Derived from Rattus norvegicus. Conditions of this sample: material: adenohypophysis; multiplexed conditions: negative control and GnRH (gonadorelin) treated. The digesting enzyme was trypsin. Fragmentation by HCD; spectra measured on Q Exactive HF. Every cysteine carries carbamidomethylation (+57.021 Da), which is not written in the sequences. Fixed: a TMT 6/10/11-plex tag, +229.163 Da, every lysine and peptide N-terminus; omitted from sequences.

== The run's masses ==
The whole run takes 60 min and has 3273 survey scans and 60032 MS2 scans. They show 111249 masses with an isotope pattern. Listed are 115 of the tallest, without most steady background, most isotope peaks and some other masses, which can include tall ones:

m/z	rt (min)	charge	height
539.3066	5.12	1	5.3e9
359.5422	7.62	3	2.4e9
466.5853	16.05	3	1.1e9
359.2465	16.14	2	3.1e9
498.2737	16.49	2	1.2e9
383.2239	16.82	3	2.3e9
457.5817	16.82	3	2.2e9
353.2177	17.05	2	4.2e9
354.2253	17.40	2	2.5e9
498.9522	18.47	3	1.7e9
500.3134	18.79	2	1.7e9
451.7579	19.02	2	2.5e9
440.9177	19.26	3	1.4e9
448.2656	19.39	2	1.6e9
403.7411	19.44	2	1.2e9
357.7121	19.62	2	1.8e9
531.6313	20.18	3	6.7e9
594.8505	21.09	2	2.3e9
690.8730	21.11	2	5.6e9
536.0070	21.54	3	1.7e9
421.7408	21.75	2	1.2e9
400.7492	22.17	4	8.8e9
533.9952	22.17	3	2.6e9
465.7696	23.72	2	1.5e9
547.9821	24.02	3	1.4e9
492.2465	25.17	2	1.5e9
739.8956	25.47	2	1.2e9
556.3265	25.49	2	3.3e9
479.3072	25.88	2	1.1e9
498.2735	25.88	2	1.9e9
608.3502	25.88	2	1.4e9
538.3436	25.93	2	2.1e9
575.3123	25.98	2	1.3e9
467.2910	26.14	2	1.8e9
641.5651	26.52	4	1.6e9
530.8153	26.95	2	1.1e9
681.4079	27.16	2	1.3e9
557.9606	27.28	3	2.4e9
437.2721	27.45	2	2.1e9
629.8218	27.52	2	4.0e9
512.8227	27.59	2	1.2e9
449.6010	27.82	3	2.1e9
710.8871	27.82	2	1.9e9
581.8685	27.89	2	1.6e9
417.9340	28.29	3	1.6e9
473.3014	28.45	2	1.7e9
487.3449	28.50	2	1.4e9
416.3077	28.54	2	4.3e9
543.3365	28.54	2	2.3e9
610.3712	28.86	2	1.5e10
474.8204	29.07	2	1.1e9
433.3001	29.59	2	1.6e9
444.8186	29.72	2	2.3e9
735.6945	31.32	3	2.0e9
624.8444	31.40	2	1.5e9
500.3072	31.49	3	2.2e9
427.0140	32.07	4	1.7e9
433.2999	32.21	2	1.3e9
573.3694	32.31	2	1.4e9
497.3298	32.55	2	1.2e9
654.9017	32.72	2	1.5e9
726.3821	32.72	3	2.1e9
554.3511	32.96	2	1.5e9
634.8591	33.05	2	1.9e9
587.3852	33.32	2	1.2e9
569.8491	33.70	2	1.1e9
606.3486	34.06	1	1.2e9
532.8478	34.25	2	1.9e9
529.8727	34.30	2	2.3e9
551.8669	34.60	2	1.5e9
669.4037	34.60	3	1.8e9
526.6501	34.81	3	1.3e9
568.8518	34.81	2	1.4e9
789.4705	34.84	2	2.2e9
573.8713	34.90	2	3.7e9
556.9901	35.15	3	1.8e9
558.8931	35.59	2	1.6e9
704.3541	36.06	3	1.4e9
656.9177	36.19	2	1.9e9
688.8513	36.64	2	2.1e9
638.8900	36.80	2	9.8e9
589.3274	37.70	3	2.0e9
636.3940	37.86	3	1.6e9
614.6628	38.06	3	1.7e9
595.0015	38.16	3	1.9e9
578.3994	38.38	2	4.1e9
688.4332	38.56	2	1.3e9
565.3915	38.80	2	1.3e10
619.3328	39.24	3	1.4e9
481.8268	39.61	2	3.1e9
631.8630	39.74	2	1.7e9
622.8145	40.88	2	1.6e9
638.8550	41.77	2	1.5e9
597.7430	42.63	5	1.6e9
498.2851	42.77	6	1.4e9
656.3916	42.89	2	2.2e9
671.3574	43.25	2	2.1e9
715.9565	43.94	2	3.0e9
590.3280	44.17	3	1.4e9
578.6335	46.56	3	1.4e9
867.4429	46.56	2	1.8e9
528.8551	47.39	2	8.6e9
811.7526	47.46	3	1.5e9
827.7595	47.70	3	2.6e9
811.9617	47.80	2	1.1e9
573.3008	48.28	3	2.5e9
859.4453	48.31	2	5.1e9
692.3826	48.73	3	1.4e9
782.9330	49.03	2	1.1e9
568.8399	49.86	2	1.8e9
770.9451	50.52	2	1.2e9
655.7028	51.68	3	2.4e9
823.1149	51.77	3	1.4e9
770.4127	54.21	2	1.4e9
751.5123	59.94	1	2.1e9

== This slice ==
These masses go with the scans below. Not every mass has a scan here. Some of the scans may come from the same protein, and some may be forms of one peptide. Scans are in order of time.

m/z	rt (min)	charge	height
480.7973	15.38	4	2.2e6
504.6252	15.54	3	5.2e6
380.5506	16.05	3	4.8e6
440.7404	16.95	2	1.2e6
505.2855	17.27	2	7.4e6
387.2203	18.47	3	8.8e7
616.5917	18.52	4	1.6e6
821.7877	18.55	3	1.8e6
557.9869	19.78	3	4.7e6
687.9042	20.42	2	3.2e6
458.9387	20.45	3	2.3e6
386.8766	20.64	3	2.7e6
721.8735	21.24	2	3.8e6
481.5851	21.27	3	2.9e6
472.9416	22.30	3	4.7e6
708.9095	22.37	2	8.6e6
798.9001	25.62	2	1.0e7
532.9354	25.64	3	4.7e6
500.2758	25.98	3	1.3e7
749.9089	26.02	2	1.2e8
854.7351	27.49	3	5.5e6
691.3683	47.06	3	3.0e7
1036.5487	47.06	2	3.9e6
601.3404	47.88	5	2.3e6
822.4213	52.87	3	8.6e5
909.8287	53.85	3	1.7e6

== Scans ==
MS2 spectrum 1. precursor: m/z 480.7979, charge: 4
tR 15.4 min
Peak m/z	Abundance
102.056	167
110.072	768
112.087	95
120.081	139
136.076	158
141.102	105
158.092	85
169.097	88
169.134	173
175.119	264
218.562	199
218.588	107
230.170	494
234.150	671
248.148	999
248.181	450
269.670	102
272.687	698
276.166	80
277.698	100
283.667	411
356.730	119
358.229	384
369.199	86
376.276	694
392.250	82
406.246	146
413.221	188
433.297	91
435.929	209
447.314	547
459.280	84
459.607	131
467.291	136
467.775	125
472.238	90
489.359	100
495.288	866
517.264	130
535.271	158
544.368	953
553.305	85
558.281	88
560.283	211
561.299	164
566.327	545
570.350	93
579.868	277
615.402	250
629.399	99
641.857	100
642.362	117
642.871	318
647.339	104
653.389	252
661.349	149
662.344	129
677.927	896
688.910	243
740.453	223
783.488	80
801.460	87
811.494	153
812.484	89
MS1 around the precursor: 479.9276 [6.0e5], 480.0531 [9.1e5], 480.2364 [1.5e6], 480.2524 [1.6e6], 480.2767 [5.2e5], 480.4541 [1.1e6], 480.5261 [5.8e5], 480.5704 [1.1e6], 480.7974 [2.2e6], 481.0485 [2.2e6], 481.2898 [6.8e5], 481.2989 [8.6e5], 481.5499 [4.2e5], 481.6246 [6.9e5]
Peak annotations: immonium E = 102.056 | immonium H = 110.072 | int. AP-28 = 141.102 | int. AP = 169.097 | whole tag = 230.170 | b2^2 = 248.148 | y3^2 = 272.687 | b3^2 = 283.667 | b1 = 358.229 | y1 = 376.276 | b8^3 = 435.929 | y2 = 447.314 | b9^3 = 459.607 | a2 = 467.291 | b2 = 495.288 | y3 = 544.368 | b3 = 566.327 | y7^2 = 579.868 | y4 = 615.402 | y8^2 = 629.399 | b8^2 = 653.389 | y9^2 = 677.927 | b9^2 = 688.910 | int. PVKGE = 740.453 | y6 = 801.460 | int. PVKGEA = 811.494
Shortlist: {"QHAPVKGEAPAK": "99%"}
Source protein: Solute carrier family 35 member D1 (Slc35d1, A0A8I5ZPC4)

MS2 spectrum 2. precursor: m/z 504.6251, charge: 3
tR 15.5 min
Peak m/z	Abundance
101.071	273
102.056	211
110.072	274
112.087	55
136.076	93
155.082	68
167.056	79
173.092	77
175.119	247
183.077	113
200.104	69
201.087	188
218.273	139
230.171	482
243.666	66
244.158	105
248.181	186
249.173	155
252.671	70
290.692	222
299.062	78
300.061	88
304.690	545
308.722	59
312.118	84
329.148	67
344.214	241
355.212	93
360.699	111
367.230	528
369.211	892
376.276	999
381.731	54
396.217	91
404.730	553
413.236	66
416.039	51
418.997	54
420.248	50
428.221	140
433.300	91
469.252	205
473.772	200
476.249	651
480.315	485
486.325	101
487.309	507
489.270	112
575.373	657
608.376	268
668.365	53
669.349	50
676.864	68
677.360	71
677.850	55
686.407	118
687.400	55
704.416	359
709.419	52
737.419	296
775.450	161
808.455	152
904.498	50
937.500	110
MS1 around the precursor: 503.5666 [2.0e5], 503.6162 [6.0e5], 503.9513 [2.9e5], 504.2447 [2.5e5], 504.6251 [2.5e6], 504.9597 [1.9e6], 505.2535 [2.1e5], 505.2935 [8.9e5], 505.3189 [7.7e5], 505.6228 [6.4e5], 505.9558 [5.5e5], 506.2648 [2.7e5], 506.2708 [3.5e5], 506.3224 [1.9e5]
Peak annotations: immonium Q = 101.071 | immonium E = 102.056 | immonium H = 110.072 | int. EA-28 = 173.092 | int. EA-18 = 183.077 | int. AQ = 200.104 | int. EA = 201.087 | whole tag = 230.171 | y2-17^2 = 244.158 | y2^2 = 252.671 | b3^2 = 304.690 | int. QEA = 329.148 | b4-17^2 = 360.699 | b1 = 367.230 | b4^2 = 369.211 | y1 = 376.276 | b5-17^2 = 396.217 | b5^2 = 404.730 | b6^2 = 469.252 | b2 = 480.315 | y2-18 = 486.325 | y2-17 = 487.309 | y3 = 575.373 | b3 = 608.376 | y4-18 = 686.407 | y4 = 704.416 | a4 = 709.419 | b4 = 737.419 | y5 = 775.450 | b5 = 808.455 | y6 = 904.498 | b6 = 937.500
Shortlist: {"HLQEAEAQK": "99%"}
Source protein: Laminin subunit alpha 3 (Lama3, A0A1B0GWM3)

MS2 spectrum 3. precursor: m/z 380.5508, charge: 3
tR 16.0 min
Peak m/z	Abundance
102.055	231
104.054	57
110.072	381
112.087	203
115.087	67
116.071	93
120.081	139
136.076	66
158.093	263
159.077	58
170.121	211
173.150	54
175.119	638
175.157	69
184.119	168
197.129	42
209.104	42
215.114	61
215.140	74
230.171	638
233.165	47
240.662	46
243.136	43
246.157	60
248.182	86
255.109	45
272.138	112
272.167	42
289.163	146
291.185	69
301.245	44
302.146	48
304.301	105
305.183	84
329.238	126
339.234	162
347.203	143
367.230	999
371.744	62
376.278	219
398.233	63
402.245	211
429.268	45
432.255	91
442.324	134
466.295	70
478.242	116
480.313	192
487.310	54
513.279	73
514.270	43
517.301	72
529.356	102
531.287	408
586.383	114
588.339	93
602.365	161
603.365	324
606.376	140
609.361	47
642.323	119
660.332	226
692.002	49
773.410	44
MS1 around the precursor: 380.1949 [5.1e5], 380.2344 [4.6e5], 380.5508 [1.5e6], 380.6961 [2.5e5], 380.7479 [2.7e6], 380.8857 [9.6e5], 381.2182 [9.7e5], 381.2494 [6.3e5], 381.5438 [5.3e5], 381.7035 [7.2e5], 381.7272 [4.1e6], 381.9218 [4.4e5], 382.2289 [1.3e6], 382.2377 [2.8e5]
Peak annotations: immonium E = 102.055 | immonium H = 110.072 | immonium R-17 = 112.087 | y1-17 = 158.093 | y1 = 175.119 | b1^2 = 184.119 | int. LE-28 = 215.140 | whole tag = 230.171 | b2^2 = 240.662 | int. LE = 243.136 | y2-17 = 272.138 | y2 = 289.163 | b3^2 = 305.183 | a1 = 339.234 | b1 = 367.230 | y3 = 402.245 | b2 = 480.313 | y4-18 = 513.279 | y4-17 = 514.270 | y4 = 531.287 | b3 = 609.361 | y5-18 = 642.323 | y5 = 660.332 | y6 = 773.410
Shortlist: {"HLEELNR": "50%", "HIEEGLGR": "40%"}
The evidence is split between these peptides.
Source protein: Sodium channel and clathrin linker 1 (Sclt1, Q8CJ99), if the peptide is right

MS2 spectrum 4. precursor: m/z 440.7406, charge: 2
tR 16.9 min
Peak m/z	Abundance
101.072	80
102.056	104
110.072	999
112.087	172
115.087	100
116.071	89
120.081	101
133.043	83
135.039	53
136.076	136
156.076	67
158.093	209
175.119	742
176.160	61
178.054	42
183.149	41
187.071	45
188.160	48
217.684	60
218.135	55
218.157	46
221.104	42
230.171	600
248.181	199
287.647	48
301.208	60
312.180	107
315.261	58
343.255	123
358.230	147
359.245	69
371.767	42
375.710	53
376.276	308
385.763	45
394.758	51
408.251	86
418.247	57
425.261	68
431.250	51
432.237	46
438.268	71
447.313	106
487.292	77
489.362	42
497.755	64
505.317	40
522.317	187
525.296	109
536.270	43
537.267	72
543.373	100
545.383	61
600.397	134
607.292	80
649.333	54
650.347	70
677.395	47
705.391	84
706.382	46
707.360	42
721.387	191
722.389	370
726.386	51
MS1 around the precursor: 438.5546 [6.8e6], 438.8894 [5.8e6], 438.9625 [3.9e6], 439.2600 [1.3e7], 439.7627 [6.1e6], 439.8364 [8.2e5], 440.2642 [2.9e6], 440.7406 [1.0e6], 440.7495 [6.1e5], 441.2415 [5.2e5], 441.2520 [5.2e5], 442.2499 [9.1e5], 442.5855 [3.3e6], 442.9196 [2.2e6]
Peak annotations: nothing assigned
Shortlist: unknown

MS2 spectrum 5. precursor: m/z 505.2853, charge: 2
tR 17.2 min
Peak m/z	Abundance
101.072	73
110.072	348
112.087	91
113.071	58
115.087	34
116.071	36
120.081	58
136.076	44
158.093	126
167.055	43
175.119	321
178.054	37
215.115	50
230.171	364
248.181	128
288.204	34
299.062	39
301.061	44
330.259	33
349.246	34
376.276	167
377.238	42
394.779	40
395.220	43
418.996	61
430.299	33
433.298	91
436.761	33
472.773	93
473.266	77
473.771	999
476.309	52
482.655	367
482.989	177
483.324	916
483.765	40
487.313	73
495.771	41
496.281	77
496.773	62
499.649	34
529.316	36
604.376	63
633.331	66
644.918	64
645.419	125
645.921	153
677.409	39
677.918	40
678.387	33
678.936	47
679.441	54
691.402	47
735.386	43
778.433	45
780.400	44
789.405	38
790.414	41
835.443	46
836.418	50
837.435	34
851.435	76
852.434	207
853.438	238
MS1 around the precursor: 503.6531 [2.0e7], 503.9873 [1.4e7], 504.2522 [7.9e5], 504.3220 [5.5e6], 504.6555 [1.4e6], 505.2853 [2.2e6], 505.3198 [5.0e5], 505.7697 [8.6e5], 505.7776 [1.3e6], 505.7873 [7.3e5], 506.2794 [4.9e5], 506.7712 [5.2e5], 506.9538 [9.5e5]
Peak annotations: immonium Q = 101.072 | immonium R-17 = 112.087 | immonium F = 120.081 | y1-17 = 158.093 | y1 = 175.119 | y2-17 = 215.115 | whole tag = 230.171 | a1 = 349.246 | b1 = 377.238 | b2 = 476.309 | prec-18^2 = 496.281 | prec-17^2 = 496.773 | b3 = 604.376 | y6 = 633.331 | b4 = 691.402 | b5 = 778.433 | b6 = 835.443
Shortlist: {"FVQSSGR": "98%"}
Source protein: Centrosomal protein 170 (Cep170, A0A0G2K315)

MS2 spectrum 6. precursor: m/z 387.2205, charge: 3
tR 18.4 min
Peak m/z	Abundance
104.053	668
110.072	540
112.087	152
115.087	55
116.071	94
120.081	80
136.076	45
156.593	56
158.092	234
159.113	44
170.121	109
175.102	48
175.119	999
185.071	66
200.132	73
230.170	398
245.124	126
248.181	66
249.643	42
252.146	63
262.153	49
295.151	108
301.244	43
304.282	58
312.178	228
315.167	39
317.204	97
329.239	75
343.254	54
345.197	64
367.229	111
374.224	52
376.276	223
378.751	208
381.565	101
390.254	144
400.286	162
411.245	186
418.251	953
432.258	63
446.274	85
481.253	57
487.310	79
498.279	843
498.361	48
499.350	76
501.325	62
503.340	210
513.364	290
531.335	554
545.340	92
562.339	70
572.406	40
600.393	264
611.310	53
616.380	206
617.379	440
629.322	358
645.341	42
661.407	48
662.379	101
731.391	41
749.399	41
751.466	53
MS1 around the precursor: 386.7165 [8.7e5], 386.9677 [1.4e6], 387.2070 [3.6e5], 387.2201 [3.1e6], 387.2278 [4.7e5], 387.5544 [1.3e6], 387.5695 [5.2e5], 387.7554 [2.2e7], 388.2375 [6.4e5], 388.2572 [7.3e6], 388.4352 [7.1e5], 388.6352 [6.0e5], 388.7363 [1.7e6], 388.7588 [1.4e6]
Peak annotations: immonium M = 104.053 | immonium H = 110.072 | immonium R-17 = 112.087 | y2^2 = 156.593 | y1-17 = 158.092 | y1 = 175.119 | whole tag = 230.170 | y4^2 = 249.643 | y2-17 = 295.151 | y2 = 312.178 | y5^2 = 315.167 | b1 = 317.204 | a2 = 390.254 | y3 = 411.245 | b2 = 418.251 | y4-17 = 481.253 | y4 = 498.279 | a3 = 503.340 | b3 = 531.335 | y5-18 = 611.310 | y5 = 629.322 | b4 = 662.379 | b5-18 = 731.391 | b5 = 749.399
Shortlist: {"STIMSVHR": "99%"}
Source protein: ATP synthase peripheral stalk subunit OSCP, mitochondrial (Atp5po, Q06647)

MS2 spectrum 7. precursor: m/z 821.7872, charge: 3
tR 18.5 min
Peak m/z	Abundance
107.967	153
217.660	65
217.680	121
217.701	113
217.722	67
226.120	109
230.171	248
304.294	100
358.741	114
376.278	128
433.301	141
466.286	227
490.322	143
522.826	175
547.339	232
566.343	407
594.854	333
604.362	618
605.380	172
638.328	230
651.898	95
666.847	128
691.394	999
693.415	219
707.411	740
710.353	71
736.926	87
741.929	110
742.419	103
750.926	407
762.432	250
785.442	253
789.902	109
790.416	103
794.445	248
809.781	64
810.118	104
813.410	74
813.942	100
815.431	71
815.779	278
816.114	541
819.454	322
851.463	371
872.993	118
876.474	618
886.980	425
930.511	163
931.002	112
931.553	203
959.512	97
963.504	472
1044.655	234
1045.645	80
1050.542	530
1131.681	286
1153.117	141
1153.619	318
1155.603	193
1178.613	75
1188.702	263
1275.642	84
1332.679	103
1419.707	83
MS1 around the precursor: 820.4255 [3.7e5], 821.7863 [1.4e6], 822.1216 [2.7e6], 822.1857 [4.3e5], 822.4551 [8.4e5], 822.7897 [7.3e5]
Peak annotations: int. PQ = 226.120 | whole tag = 230.171 | b2^2 = 358.741 | y1 = 376.278 | y2 = 433.301 | b4^2 = 466.286 | y3 = 490.322 | b5^2 = 522.826 | y4 = 547.339 | b6^2 = 566.343 | b7^2 = 594.854 | y5 = 604.362 | y13^2 = 638.328 | y14^2 = 666.847 | y6 = 691.394 | b9^2 = 707.411 | y15^2 = 710.353 | b10-18^2 = 741.929 | b10-17^2 = 742.419 | b10^2 = 750.926 | y7 = 762.432 | b11-18^2 = 785.442 | b11^2 = 794.445 | b12-18^2 = 813.942 | prec-18^3 = 815.779 | prec-17^3 = 816.114 | y8 = 819.454 | b13^2 = 851.463 | y9 = 876.474 | b14^2 = 886.980 | b15^2 = 930.511 | b4 = 931.553 | y10 = 963.504 | b5 = 1044.655 | y11 = 1050.542 | b6 = 1131.681 | y12 = 1178.613 | b7 = 1188.702 | y13 = 1275.642 | y14 = 1332.679 | y15 = 1419.707
Shortlist: {"KESQLSGPQSSGGASGGGGK": "99%"}
Source protein: AFG3 like matrix AAA peptidase subunit 2 (Afg3l2, F1LN92)

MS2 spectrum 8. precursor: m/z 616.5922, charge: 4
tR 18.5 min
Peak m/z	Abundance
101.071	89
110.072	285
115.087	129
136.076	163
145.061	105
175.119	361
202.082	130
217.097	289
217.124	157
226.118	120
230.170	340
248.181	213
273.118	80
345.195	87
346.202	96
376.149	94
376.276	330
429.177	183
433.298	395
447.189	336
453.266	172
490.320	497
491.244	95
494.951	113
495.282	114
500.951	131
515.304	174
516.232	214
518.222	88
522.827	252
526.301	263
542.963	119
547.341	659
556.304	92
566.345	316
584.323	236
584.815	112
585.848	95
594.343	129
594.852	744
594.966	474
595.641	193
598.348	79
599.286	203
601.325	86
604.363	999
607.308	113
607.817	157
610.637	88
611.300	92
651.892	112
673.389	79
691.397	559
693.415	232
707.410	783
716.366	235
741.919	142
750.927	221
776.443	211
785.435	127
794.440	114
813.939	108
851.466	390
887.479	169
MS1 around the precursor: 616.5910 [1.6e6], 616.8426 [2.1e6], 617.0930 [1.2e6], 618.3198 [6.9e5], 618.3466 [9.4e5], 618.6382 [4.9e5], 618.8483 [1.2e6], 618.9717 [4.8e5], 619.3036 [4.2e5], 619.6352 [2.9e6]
Same neutral mass as scan 7, at another charge and at about the same time. The peaks in common include that scan's b11^2, b13^2, y1, y2, y3, y4, y5 and y6.
Peak annotations: immonium Q = 101.071 | int. SG = 145.061 | int. SGG = 202.082 | int. PQ = 226.118 | whole tag = 230.170 | int. SGGA = 273.118 | y6^2 = 346.202 | y1 = 376.276 | y2 = 433.298 | y3 = 490.320 | b5^2 = 522.827 | y4 = 547.341 | b6^2 = 566.345 | b7-18^2 = 585.848 | b7^2 = 594.852 | y5 = 604.363 | y6-18 = 673.389 | y6 = 691.397 | b9^2 = 707.410 | b10-18^2 = 741.919 | b10^2 = 750.927 | b11-18^2 = 785.435 | b11^2 = 794.440 | b12-18^2 = 813.939 | b13^2 = 851.466
Shortlist: {"KESQLSGPQSSGGASGGGGK": "99%"}
Source protein: AFG3 like matrix AAA peptidase subunit 2 (Afg3l2, F1LN92)

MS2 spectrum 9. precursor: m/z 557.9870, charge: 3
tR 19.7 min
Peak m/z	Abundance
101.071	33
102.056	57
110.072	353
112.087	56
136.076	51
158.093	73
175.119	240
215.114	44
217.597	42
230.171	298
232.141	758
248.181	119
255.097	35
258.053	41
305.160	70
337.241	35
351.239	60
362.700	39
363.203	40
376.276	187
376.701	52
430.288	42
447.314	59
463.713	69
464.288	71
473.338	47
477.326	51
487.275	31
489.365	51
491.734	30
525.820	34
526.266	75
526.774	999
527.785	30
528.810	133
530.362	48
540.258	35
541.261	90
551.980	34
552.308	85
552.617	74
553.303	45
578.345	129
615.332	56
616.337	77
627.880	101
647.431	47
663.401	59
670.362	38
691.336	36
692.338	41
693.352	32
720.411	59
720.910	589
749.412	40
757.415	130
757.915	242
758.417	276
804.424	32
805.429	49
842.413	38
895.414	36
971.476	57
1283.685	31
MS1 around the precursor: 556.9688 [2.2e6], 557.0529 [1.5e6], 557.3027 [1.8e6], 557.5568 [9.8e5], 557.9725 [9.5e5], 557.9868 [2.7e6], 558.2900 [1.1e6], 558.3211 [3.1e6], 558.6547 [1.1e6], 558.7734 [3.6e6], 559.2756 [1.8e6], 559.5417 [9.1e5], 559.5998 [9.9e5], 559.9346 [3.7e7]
Peak annotations: immonium E = 102.056 | immonium R-17 = 112.087 | y1-17 = 158.093 | y1 = 175.119 | y2-17 = 215.114 | whole tag = 230.171 | y2 = 232.141 | b3^2 = 351.239 | b5^2 = 464.288 | b6^2 = 528.810 | prec-18^3 = 551.980 | prec-17^3 = 552.308 | b7^2 = 578.345 | y6 = 616.337 | b8^2 = 627.880 | b9^2 = 663.401 | b10^2 = 720.910 | b11^2 = 749.412 | y9 = 971.476
Shortlist: {"GGKPEEVVADGR": "99%"}
Source protein: Collagen alpha-1(XIV) chain (Col14a1, A6HRH1)

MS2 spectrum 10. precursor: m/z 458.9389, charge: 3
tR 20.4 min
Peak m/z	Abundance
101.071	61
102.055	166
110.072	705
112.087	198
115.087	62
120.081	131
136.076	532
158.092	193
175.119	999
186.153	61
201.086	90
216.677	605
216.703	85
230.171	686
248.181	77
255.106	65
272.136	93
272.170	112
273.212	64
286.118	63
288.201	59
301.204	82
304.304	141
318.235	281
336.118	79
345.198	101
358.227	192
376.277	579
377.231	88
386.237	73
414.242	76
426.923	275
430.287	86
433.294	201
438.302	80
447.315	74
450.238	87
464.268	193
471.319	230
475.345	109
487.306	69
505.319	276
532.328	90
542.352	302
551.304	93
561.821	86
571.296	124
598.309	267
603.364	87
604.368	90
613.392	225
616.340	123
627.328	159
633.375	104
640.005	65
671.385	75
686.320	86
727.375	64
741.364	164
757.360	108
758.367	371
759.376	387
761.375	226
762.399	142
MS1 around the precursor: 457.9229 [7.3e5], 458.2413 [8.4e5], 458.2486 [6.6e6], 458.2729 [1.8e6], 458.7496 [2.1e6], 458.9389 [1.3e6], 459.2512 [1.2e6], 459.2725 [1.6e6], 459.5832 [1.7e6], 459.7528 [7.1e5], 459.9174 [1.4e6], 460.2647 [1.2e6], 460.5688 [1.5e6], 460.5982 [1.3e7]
Peak annotations: immonium Q = 101.071 | immonium E = 102.055 | whole tag = 230.171 | b1 = 358.227 | y1 = 376.277 | b2 = 471.319 | y2-18 = 487.306 | y2 = 505.319 | b3 = 542.352 | b4 = 613.392 | y3-17 = 616.340 | y3 = 633.375
Shortlist: {"QLAAEQEK": "99%"}
Source protein: Electron transfer flavoprotein-ubiquinone oxidoreductase, mitochondrial (Etfdh, Q6UPE1)

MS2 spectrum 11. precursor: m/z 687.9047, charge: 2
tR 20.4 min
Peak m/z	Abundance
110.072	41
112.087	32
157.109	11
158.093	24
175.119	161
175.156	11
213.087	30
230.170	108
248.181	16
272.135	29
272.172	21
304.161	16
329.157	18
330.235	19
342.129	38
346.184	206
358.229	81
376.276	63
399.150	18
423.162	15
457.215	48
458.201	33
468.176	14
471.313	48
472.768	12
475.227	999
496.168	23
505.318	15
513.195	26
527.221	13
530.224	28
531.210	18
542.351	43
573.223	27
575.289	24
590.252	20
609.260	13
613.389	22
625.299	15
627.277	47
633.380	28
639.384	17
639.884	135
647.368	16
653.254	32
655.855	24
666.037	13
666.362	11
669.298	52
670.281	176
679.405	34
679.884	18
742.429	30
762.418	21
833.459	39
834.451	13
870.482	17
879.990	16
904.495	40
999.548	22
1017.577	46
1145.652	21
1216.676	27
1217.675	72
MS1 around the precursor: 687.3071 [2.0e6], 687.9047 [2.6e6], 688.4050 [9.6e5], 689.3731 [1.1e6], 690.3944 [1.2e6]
The same neutral mass as scan 10, at another charge and at about the same time. Shared peaks include scan 10's b1, b2, b3, b4, y1, y2 and y3.
Peak annotations: whole tag = 230.170 | a1 = 330.235 | b1 = 358.229 | y1 = 376.276 | b2 = 471.313 | y2 = 505.318 | b3 = 542.351 | b4 = 613.389 | y3 = 633.380 | b5 = 742.429 | y4 = 762.418 | y5 = 833.459 | b6 = 870.482 | y6 = 904.495 | y7 = 1017.577
Shortlist: {"QLAAEQEK": "99%"}
Source protein: Electron transfer flavoprotein-ubiquinone oxidoreductase, mitochondrial (Etfdh, Q6UPE1)

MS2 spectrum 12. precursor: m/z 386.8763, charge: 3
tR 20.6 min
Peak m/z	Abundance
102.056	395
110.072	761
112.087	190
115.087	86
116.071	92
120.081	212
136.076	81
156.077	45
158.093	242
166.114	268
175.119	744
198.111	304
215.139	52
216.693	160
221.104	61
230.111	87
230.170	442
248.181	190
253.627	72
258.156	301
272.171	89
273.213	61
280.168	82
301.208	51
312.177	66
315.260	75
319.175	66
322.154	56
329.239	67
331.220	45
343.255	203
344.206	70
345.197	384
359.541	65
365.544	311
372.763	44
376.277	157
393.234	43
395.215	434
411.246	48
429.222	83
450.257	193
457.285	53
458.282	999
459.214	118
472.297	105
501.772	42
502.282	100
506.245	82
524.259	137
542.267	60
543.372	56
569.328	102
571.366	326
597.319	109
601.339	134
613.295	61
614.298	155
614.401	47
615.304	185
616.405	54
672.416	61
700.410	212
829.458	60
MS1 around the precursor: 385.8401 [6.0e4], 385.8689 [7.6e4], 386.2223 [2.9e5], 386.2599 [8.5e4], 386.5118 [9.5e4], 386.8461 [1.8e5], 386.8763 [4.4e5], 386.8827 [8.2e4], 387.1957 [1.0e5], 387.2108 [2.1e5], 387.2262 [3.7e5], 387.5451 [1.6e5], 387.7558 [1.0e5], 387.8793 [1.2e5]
Peak annotations: immonium E = 102.056 | immonium H = 110.072 | immonium R-17 = 112.087 | y1-17 = 158.093 | y1 = 175.119 | y3-64^2 = 198.111 | y3^2 = 230.111 | whole tag = 230.170 | y2-64 = 258.156 | a1 = 315.260 | y2 = 322.154 | b1 = 343.255 | prec-64^3 = 365.544 | y3-64 = 395.215 | b2 = 458.282 | y3 = 459.214 | y4-64 = 524.259 | a3 = 543.372 | b3 = 571.366 | a4 = 672.416 | b4 = 700.410
Shortlist: {"IDLEHM(+15.99)R": "99%"}
Source protein: Ras-related protein Rab-28 (Rab28, P51158)

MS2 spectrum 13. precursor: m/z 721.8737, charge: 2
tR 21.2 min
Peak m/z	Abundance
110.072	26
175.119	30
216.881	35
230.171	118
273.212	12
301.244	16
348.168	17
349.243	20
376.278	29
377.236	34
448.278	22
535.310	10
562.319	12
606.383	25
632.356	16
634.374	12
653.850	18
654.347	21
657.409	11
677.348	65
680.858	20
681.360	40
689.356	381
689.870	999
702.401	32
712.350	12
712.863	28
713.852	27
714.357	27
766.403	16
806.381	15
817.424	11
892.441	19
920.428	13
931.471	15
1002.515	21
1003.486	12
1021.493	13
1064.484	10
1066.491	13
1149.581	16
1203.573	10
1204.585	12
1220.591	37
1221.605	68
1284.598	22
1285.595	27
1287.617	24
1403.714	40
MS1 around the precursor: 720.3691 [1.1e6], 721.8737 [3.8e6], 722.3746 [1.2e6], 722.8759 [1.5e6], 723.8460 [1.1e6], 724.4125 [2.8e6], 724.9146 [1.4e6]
Peak annotations: whole tag = 230.171 | a1 = 349.243 | y1 = 376.278 | b1 = 377.236 | b2 = 448.278 | b3 = 562.319 | b4 = 677.348 | prec-64^2 = 689.870 | y4-64 = 702.401 | prec-18^2 = 712.863 | y4 = 766.403 | b5 = 806.381 | y5-64 = 817.424 | a6 = 892.441 | b6 = 920.428 | y6-64 = 931.471 | y7 = 1066.491
Shortlist: {"FANDENM(+15.99)K": "90%"}
Source protein: Lysophosphatidylserine lipase ABHD12 (Abhd12, Q6AYT7)

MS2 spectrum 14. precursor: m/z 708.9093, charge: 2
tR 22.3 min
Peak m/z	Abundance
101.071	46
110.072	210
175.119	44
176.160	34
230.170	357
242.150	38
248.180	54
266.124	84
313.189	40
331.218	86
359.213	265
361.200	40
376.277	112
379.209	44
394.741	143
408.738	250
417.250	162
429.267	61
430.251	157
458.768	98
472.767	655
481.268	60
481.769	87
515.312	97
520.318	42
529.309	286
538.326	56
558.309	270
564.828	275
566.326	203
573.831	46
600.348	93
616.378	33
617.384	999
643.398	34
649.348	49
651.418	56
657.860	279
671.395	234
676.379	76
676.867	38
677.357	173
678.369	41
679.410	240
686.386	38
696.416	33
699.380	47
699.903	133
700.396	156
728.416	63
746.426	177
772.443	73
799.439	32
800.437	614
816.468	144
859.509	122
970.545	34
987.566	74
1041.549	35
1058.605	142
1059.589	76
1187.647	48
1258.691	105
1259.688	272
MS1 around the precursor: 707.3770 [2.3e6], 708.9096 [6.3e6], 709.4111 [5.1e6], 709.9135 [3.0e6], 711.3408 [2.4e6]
Peak annotations: immonium Q = 101.071 | whole tag = 230.170 | int. QL = 242.150 | int. AQL = 313.189 | a1 = 331.218 | b1 = 359.213 | y1 = 376.277 | b2 = 430.251 | b3 = 558.309 | y4 = 617.384 | a4 = 643.398 | b4 = 671.395 | prec-18^2 = 699.903 | prec-17^2 = 700.396 | y5-18 = 728.416 | y5 = 746.426 | a5 = 772.443 | b5 = 800.437 | y6 = 859.509 | y7-17 = 970.545 | y7 = 987.566 | b8 = 1041.549 | y8 = 1058.605
Shortlist: {"EAQLEPGSK": "99%"}
Source protein: THUMP domain containing 1 (AABR07005588.1, A0ABK0LET2)

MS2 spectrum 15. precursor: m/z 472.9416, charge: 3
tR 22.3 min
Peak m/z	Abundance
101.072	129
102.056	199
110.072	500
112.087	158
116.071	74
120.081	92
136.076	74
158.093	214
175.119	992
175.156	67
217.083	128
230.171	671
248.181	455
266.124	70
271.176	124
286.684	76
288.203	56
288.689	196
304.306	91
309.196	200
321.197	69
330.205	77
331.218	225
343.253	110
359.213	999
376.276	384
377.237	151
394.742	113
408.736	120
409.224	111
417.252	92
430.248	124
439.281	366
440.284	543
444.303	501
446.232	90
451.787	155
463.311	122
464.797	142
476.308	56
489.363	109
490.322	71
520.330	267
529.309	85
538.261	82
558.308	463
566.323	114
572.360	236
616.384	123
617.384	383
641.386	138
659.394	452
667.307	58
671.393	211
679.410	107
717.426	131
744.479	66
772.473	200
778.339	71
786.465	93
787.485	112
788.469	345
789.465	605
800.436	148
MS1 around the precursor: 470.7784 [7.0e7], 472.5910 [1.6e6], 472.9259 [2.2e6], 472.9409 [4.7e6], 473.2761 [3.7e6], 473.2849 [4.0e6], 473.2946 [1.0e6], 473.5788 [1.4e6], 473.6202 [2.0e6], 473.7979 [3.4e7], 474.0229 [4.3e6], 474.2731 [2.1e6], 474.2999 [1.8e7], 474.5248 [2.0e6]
Same neutral mass as scan 14, at another charge and at about the same time. Recurring here: scan 14's b1, b2, b3, b4, b5, y1 and y4.
Peak annotations: immonium Q = 101.072 | immonium E = 102.056 | whole tag = 230.171 | y4^2 = 309.196 | a1 = 331.218 | b1 = 359.213 | y1 = 376.276 | b2 = 430.248 | y2 = 463.311 | y3 = 520.330 | b3 = 558.308 | y4 = 617.384 | b4 = 671.393 | b5 = 800.436
Shortlist: {"EAQLEPGSK": "99%"}
Source protein: THUMP domain containing 1 (AABR07005588.1, A0ABK0LET2)

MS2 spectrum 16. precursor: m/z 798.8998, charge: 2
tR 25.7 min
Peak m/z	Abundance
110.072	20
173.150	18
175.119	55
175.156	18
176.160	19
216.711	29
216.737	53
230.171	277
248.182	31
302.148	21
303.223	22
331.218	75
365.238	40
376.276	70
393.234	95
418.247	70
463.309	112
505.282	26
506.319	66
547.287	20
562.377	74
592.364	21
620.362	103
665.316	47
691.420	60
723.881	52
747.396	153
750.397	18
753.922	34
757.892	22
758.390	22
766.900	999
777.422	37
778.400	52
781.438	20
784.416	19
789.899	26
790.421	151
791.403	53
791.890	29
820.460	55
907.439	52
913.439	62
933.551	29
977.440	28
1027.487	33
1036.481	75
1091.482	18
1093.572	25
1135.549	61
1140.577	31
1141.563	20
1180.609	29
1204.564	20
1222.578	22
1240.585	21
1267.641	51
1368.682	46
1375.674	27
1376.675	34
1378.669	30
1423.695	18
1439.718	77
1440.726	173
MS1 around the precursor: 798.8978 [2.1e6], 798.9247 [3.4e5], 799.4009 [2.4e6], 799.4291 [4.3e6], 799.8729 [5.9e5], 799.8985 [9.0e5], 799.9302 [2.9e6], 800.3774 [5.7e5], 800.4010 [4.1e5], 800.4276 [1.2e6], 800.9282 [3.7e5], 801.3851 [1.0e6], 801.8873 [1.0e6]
Peak annotations: y1 = 175.119 | whole tag = 230.171 | y3-17 = 302.148 | a1 = 365.238 | b1 = 393.234 | b2 = 506.319 | y5 = 547.287 | a3 = 592.364 | b3 = 620.362 | prec-64^2 = 766.900 | prec-18^2 = 789.899 | y9-64 = 913.439 | y9 = 977.440 | y10-64 = 1027.487 | y10 = 1091.482 | y11 = 1204.564
Shortlist: {"YINPGM(+15.99)EEVSGR": "90%"}
Source protein: Laminin subunit alpha 3 (Lama3, A0A1B0GWM3)

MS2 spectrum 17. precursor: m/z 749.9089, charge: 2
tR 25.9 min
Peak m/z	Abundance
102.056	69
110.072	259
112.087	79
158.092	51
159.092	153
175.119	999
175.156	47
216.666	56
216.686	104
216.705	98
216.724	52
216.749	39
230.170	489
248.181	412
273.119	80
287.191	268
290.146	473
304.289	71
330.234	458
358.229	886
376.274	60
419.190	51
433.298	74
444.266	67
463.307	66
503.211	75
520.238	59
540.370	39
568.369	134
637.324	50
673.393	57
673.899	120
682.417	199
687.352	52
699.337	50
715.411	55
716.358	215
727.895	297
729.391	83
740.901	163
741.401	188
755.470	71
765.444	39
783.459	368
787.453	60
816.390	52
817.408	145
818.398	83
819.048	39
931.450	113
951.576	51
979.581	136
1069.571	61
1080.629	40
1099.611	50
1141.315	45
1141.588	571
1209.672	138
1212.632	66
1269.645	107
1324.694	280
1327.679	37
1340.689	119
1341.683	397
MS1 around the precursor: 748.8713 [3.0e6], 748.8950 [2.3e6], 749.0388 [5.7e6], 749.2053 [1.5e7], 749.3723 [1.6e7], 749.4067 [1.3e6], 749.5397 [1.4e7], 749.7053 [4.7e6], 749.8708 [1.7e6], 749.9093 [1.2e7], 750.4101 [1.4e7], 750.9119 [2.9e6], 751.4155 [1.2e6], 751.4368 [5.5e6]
Peak annotations: immonium E = 102.056 | immonium R-17 = 112.087 | y1-17 = 158.092 | y1 = 175.119 | whole tag = 230.170 | y2-17 = 273.119 | b1 = 287.191 | y2 = 290.146 | a2 = 330.234 | b2 = 358.229 | y3 = 419.190 | y4-17 = 503.211 | y4 = 520.238 | a4 = 540.370 | b4 = 568.369 | b5 = 682.417 | y6-17 = 699.337 | y6 = 716.358 | prec-18^2 = 740.901 | prec-17^2 = 741.401 | b6-18 = 765.444 | b6 = 783.459 | y7 = 817.408 | y8 = 931.450 | b8 = 979.581 | b9 = 1080.629 | y10 = 1141.588 | b10 = 1209.672 | y11 = 1212.632 | b11 = 1324.694
Shortlist: {"GAPLNTPVTEDR": "99%"}
Source protein: Electron transfer flavoprotein-ubiquinone oxidoreductase, mitochondrial (Etfdh, Q6UPE1)

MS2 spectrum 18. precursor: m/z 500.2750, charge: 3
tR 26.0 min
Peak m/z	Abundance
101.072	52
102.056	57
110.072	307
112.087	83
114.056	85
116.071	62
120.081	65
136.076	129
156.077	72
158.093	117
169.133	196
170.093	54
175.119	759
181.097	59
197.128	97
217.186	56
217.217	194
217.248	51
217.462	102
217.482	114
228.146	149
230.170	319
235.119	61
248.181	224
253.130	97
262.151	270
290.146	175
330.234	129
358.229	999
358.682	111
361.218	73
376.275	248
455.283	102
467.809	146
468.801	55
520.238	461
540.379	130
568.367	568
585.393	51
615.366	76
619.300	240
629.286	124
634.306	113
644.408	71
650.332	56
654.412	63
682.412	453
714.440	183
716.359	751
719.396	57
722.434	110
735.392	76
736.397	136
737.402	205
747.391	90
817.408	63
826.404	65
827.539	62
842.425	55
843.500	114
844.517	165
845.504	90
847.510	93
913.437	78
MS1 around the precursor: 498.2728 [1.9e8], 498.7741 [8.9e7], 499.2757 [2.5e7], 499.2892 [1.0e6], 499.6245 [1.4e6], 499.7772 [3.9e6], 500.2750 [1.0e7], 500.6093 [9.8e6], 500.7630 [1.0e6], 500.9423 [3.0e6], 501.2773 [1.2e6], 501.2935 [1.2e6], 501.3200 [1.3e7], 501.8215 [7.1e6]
Same neutral mass as scan 17, at another charge and at about the same time. Shared peaks include scan 17's b2, b4, b5, y1, y2, y4, y6 and y7.
Peak annotations: immonium E = 102.056 | immonium R-17 = 112.087 | y1-17 = 158.093 | int. PV-28 = 169.133 | y1 = 175.119 | int. PV = 197.128 | whole tag = 230.170 | y2 = 290.146 | a2 = 330.234 | b2 = 358.229 | y6^2 = 358.682 | b3 = 455.283 | y4 = 520.238 | b4 = 568.367 | y5 = 619.300 | a5 = 654.412 | b5 = 682.412 | y6 = 716.359 | y7 = 817.408 | y8-18 = 913.437
Shortlist: {"GAPLNTPVTEDR": "99%"}
Source protein: Electron transfer flavoprotein-ubiquinone oxidoreductase, mitochondrial (Etfdh, Q6UPE1)

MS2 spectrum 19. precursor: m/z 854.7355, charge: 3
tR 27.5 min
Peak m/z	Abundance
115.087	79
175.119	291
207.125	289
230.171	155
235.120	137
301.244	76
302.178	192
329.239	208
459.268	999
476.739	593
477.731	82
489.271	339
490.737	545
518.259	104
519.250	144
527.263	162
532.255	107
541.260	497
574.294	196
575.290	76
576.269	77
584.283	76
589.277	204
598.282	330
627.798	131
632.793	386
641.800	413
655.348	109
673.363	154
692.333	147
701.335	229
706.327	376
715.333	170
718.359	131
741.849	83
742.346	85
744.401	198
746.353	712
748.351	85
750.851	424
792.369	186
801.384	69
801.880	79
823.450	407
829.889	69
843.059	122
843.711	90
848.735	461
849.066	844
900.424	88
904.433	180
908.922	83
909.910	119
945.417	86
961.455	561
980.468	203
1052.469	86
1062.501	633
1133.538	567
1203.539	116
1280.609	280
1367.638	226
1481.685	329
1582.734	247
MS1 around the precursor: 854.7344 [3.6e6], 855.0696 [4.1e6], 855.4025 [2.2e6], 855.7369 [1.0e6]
Peak annotations: y1 = 175.119 | int. PH-28 = 207.125 | whole tag = 230.171 | int. PH = 235.120 | a1 = 301.244 | b1 = 329.239 | y5 = 459.268 | b2 = 489.271 | b6^2 = 490.737 | b7-18^2 = 532.255 | b7^2 = 541.260 | y6 = 574.294 | b8-18^2 = 589.277 | b8^2 = 598.282 | b9-18^2 = 632.793 | b9^2 = 641.800 | y7-18 = 655.348 | y7 = 673.363 | b10-18^2 = 706.327 | b10^2 = 715.333 | a4 = 718.359 | b11-18^2 = 741.849 | b11-18^2 13C = 742.346 | y8 = 744.401 | b4 = 746.353 | b11^2 = 750.851 | b12-18^2 = 792.369 | b13^2 = 829.889 | prec-18^3 = 848.735 | prec-17^3 = 849.066 | y9 = 904.433 | y18^2 = 908.922 | b15^2 = 945.417 | y10 = 961.455 | b6 = 980.468 | b17^2 = 1052.469 | y11 = 1062.501 | y12 = 1133.538 | y13 = 1280.609 | y14 = 1367.638 | y15 = 1481.685 | y16 = 1582.734
Shortlist: {"VCPCPHTNSFATGCAVDGGAVR": "99%"}
Source protein: Laminin subunit alpha 3 (Lama3, A0A1B0GWM3)

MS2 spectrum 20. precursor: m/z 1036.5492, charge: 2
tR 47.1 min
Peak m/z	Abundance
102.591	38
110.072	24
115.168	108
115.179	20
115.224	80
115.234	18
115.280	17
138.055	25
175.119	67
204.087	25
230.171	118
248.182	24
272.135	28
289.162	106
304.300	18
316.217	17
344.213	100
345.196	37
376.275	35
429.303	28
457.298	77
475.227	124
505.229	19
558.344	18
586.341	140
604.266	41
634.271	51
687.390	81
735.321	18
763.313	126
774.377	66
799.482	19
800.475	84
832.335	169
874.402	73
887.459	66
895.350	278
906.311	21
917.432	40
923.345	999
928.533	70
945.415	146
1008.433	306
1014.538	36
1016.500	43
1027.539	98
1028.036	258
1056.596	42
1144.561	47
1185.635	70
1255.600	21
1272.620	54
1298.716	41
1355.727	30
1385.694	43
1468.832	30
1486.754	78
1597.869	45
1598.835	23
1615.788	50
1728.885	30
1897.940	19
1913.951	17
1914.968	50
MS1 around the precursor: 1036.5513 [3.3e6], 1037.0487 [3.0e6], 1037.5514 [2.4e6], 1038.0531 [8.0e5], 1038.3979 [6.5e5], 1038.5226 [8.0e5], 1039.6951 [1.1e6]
Peak annotations: y1 = 175.119 | whole tag = 230.171 | y2-17 = 272.135 | y2 = 289.162 | a1 = 316.217 | b1 = 344.213 | a2 = 429.303 | b2 = 457.298 | y4 = 475.227 | a3 = 558.344 | b3 = 586.341 | y5 = 604.266 | b4 = 687.390 | y7 = 774.377 | b5 = 800.475 | y8 = 887.459 | b6 = 928.533 | y9 = 1016.500 | prec-18^2 = 1027.539 | prec-17^2 = 1028.036 | b7 = 1056.596 | y10 = 1144.561 | b8 = 1185.635 | y11-17 = 1255.600 | y11 = 1272.620 | b9 = 1298.716 | b10 = 1355.727 | y12 = 1385.694 | b11 = 1468.832 | y13 = 1486.754 | b12 = 1597.869 | y14 = 1615.788 | y15 = 1728.885
Shortlist: {"NLETLQQELGIEGENR": "99%"}
Source protein: AFG3 like matrix AAA peptidase subunit 2 (Afg3l2, F1LN92)

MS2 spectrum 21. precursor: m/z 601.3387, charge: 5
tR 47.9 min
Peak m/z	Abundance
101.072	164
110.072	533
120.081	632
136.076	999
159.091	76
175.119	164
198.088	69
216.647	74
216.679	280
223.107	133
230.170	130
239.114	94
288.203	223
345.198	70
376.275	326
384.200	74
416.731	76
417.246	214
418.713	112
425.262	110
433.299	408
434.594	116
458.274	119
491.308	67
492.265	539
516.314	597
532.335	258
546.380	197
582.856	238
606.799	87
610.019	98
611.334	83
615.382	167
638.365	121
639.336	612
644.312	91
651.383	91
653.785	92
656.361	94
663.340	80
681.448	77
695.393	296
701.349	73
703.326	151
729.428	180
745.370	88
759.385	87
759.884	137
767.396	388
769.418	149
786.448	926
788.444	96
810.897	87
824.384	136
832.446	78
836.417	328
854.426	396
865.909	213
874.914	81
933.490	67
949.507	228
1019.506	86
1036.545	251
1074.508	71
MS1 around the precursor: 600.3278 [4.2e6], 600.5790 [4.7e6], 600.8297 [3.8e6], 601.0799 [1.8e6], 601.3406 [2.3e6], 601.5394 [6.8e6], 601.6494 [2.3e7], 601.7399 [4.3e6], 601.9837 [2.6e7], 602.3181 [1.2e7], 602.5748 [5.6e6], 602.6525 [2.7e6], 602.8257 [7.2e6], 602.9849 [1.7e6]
Peak annotations: immonium Q = 101.072 | immonium H = 110.072 | immonium F = 120.081 | whole tag = 230.170 | y1 = 376.275 | y5^2 = 416.731 | b7^3 = 434.594 | b8^3 = 458.274 | y2 = 491.308 | b5^2 = 532.335 | b6^2 = 582.856 | b12^3 = 610.019 | y3 = 638.365 | b7^2 = 651.383 | y4 = 695.393 | y10-17^2 = 701.349 | y11^2 = 759.385 | y11^2 13C = 759.884 | y5 = 832.446 | y6 = 933.490 | y16-17^2 = 1019.506
Shortlist: {"KLTFDTHALVQDLETHGFDK": "99%"}
Source protein: Coiled-coil domain-containing protein 90B, mitochondrial (Ccdc90b, Q4V897)

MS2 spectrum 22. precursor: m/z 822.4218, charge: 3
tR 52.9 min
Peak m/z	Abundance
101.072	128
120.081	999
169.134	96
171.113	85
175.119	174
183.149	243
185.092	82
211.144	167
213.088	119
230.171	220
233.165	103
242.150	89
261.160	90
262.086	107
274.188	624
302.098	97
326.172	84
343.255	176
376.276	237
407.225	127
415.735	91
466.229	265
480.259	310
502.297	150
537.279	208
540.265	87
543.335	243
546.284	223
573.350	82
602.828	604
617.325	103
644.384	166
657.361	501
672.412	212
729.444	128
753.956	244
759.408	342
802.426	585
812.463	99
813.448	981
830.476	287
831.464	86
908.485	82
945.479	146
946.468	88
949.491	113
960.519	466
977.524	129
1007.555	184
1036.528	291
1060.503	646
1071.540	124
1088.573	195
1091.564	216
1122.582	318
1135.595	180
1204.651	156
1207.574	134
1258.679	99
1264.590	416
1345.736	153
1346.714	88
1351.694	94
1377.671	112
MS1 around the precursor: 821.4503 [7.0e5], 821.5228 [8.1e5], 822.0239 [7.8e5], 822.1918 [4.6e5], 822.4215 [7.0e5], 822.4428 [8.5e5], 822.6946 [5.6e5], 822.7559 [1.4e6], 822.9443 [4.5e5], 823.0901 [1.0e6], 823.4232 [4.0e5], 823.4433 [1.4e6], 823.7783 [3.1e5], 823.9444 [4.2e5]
Peak annotations: immonium Q = 101.072 | immonium F = 120.081 | int. GL = 171.113 | y1 = 175.119 | whole tag = 230.171 | int. LQ = 242.150 | y2 = 274.188 | int. DAD = 302.098 | y7^2 = 407.225 | y4 = 502.297 | int. PVDLD = 540.265 | b3 = 543.335 | y5 = 617.325 | b4 = 644.384 | b5 = 759.408 | y7 = 813.448 | b7 = 945.479 | y8 = 960.519 | b8 = 1060.503 | y9-17 = 1071.540 | y9 = 1088.573 | b9 = 1207.574 | y11 = 1258.679 | b10 = 1264.590 | b11 = 1377.671
Shortlist: {"EALTDADDFGLQFPVDLDVR": "99%"}
Source protein: Phospholipid scramblase 3 (Plscr3, Q6QBQ4)

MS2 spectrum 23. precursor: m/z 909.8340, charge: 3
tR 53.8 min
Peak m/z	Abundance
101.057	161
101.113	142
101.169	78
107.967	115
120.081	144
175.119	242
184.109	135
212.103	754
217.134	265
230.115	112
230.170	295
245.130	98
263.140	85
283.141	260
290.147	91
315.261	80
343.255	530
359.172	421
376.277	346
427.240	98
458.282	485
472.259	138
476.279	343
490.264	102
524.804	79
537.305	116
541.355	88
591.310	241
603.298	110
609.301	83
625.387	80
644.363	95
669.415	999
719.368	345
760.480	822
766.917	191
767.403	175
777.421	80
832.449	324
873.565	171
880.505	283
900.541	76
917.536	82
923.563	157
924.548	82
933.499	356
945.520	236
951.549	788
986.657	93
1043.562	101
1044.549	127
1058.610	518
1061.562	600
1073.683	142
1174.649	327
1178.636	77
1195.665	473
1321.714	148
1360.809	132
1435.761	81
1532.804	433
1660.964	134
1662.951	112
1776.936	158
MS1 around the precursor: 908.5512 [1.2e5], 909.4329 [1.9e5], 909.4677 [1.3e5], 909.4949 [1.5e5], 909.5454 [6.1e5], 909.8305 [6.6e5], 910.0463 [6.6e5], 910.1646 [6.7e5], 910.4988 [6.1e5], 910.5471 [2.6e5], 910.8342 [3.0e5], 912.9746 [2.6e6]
Peak annotations: immonium F = 120.081 | y1 = 175.119 | int. PN-28 = 184.109 | int. PN = 212.103 | int. PF-28 = 217.134 | int. TQ = 230.115 | whole tag = 230.170 | int. PF = 245.130 | int. PNA = 283.141 | y2 = 290.147 | a1 = 315.261 | b1 = 343.255 | int. FPN = 359.172 | y4-18 = 472.259 | y4 = 490.264 | b3 = 541.355 | y5 = 591.310 | int. PFPNF = 603.298 | int. PTQPNA = 609.301 | b4 = 669.415 | y6 = 719.368 | y13^2 = 766.917 | y7 = 832.449 | b6 = 880.505 | y8 = 933.499 | b7 = 951.549 | y9-18 = 1043.562 | y9 = 1061.562 | y10 = 1174.649 | b9-17 = 1178.636 | b9 = 1195.665 | y11 = 1321.714 | y12 = 1435.761 | y13 = 1532.804 | y15 = 1776.936
Shortlist: {"IPTQPNAPFPNFIQTIQTTVDR": "99%"}
Source protein: Laminin subunit alpha 3 (Lama3, A0A1B0GWM3)

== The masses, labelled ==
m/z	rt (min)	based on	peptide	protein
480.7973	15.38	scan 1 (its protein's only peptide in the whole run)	QHAPVKGEAPAK	Slc35d1 (rests on one peptide)
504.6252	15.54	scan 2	HLQEAEAQK	Lama3
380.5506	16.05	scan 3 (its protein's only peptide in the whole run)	HLEELNR (uncertain)	Sclt1, if the peptide is right (rests on one peptide)
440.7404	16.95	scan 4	unlabelled	-
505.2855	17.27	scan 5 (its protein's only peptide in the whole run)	FVQSSGR	Cep170 (rests on one peptide)
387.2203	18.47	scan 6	STIMSVHR	Atp5po
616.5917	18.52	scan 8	KESQLSGPQSSGGASGGGGK	Afg3l2
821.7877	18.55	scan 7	KESQLSGPQSSGGASGGGGK	Afg3l2
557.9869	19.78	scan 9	GGKPEEVVADGR	Col14a1
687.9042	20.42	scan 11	QLAAEQEK	Etfdh
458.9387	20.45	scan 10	QLAAEQEK	Etfdh
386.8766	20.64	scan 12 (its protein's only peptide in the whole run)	IDLEHM(+15.99)R	Rab28 (rests on one peptide)
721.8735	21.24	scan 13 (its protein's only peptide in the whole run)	FANDENM(+15.99)K	Abhd12 (rests on one peptide)
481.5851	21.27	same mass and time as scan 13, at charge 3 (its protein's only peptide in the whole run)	FANDENM(+15.99)K	Abhd12 (rests on one peptide)
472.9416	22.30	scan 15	EAQLEPGSK	THUMP domain containing 1 (A0ABK0LET2)
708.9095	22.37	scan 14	EAQLEPGSK	THUMP domain containing 1 (A0ABK0LET2)
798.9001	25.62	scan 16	YINPGM(+15.99)EEVSGR	Lama3
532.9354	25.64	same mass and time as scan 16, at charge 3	YINPGM(+15.99)EEVSGR	Lama3
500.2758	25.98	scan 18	GAPLNTPVTEDR	Etfdh
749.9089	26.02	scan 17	GAPLNTPVTEDR	Etfdh
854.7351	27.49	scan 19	VCPCPHTNSFATGCAVDGGAVR	Lama3
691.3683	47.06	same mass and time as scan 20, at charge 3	NLETLQQELGIEGENR	Afg3l2
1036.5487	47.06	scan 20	NLETLQQELGIEGENR	Afg3l2
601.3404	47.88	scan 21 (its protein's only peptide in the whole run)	KLTFDTHALVQDLETHGFDK	Ccdc90b (rests on one peptide)
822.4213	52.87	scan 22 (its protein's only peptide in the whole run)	EALTDADDFGLQFPVDLDVR	Plscr3 (rests on one peptide)
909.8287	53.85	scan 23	IPTQPNAPFPNFIQTIQTTVDR	Lama3

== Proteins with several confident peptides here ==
- Scans 2, 16, 19 and 23: 4 peptides of Laminin subunit alpha 3 (Lama3, A0A1B0GWM3). These scans cover residues 787-798, 1732-1753, 1987-1995 and 2610-2631 of its 3333 residues.
- Scans 7, 8 and 20: 2 peptides of AFG3 like matrix AAA peptidase subunit 2 (Afg3l2, F1LN92). These scans cover residues 97-116 and 224-239 of its 802 residues.
- Scans 10, 11, 17 and 18: 2 peptides of Electron transfer flavoprotein-ubiquinone oxidoreductase, mitochondrial (Etfdh, Q6UPE1). These scans cover residues 88-95 and 134-145 of its 616 residues.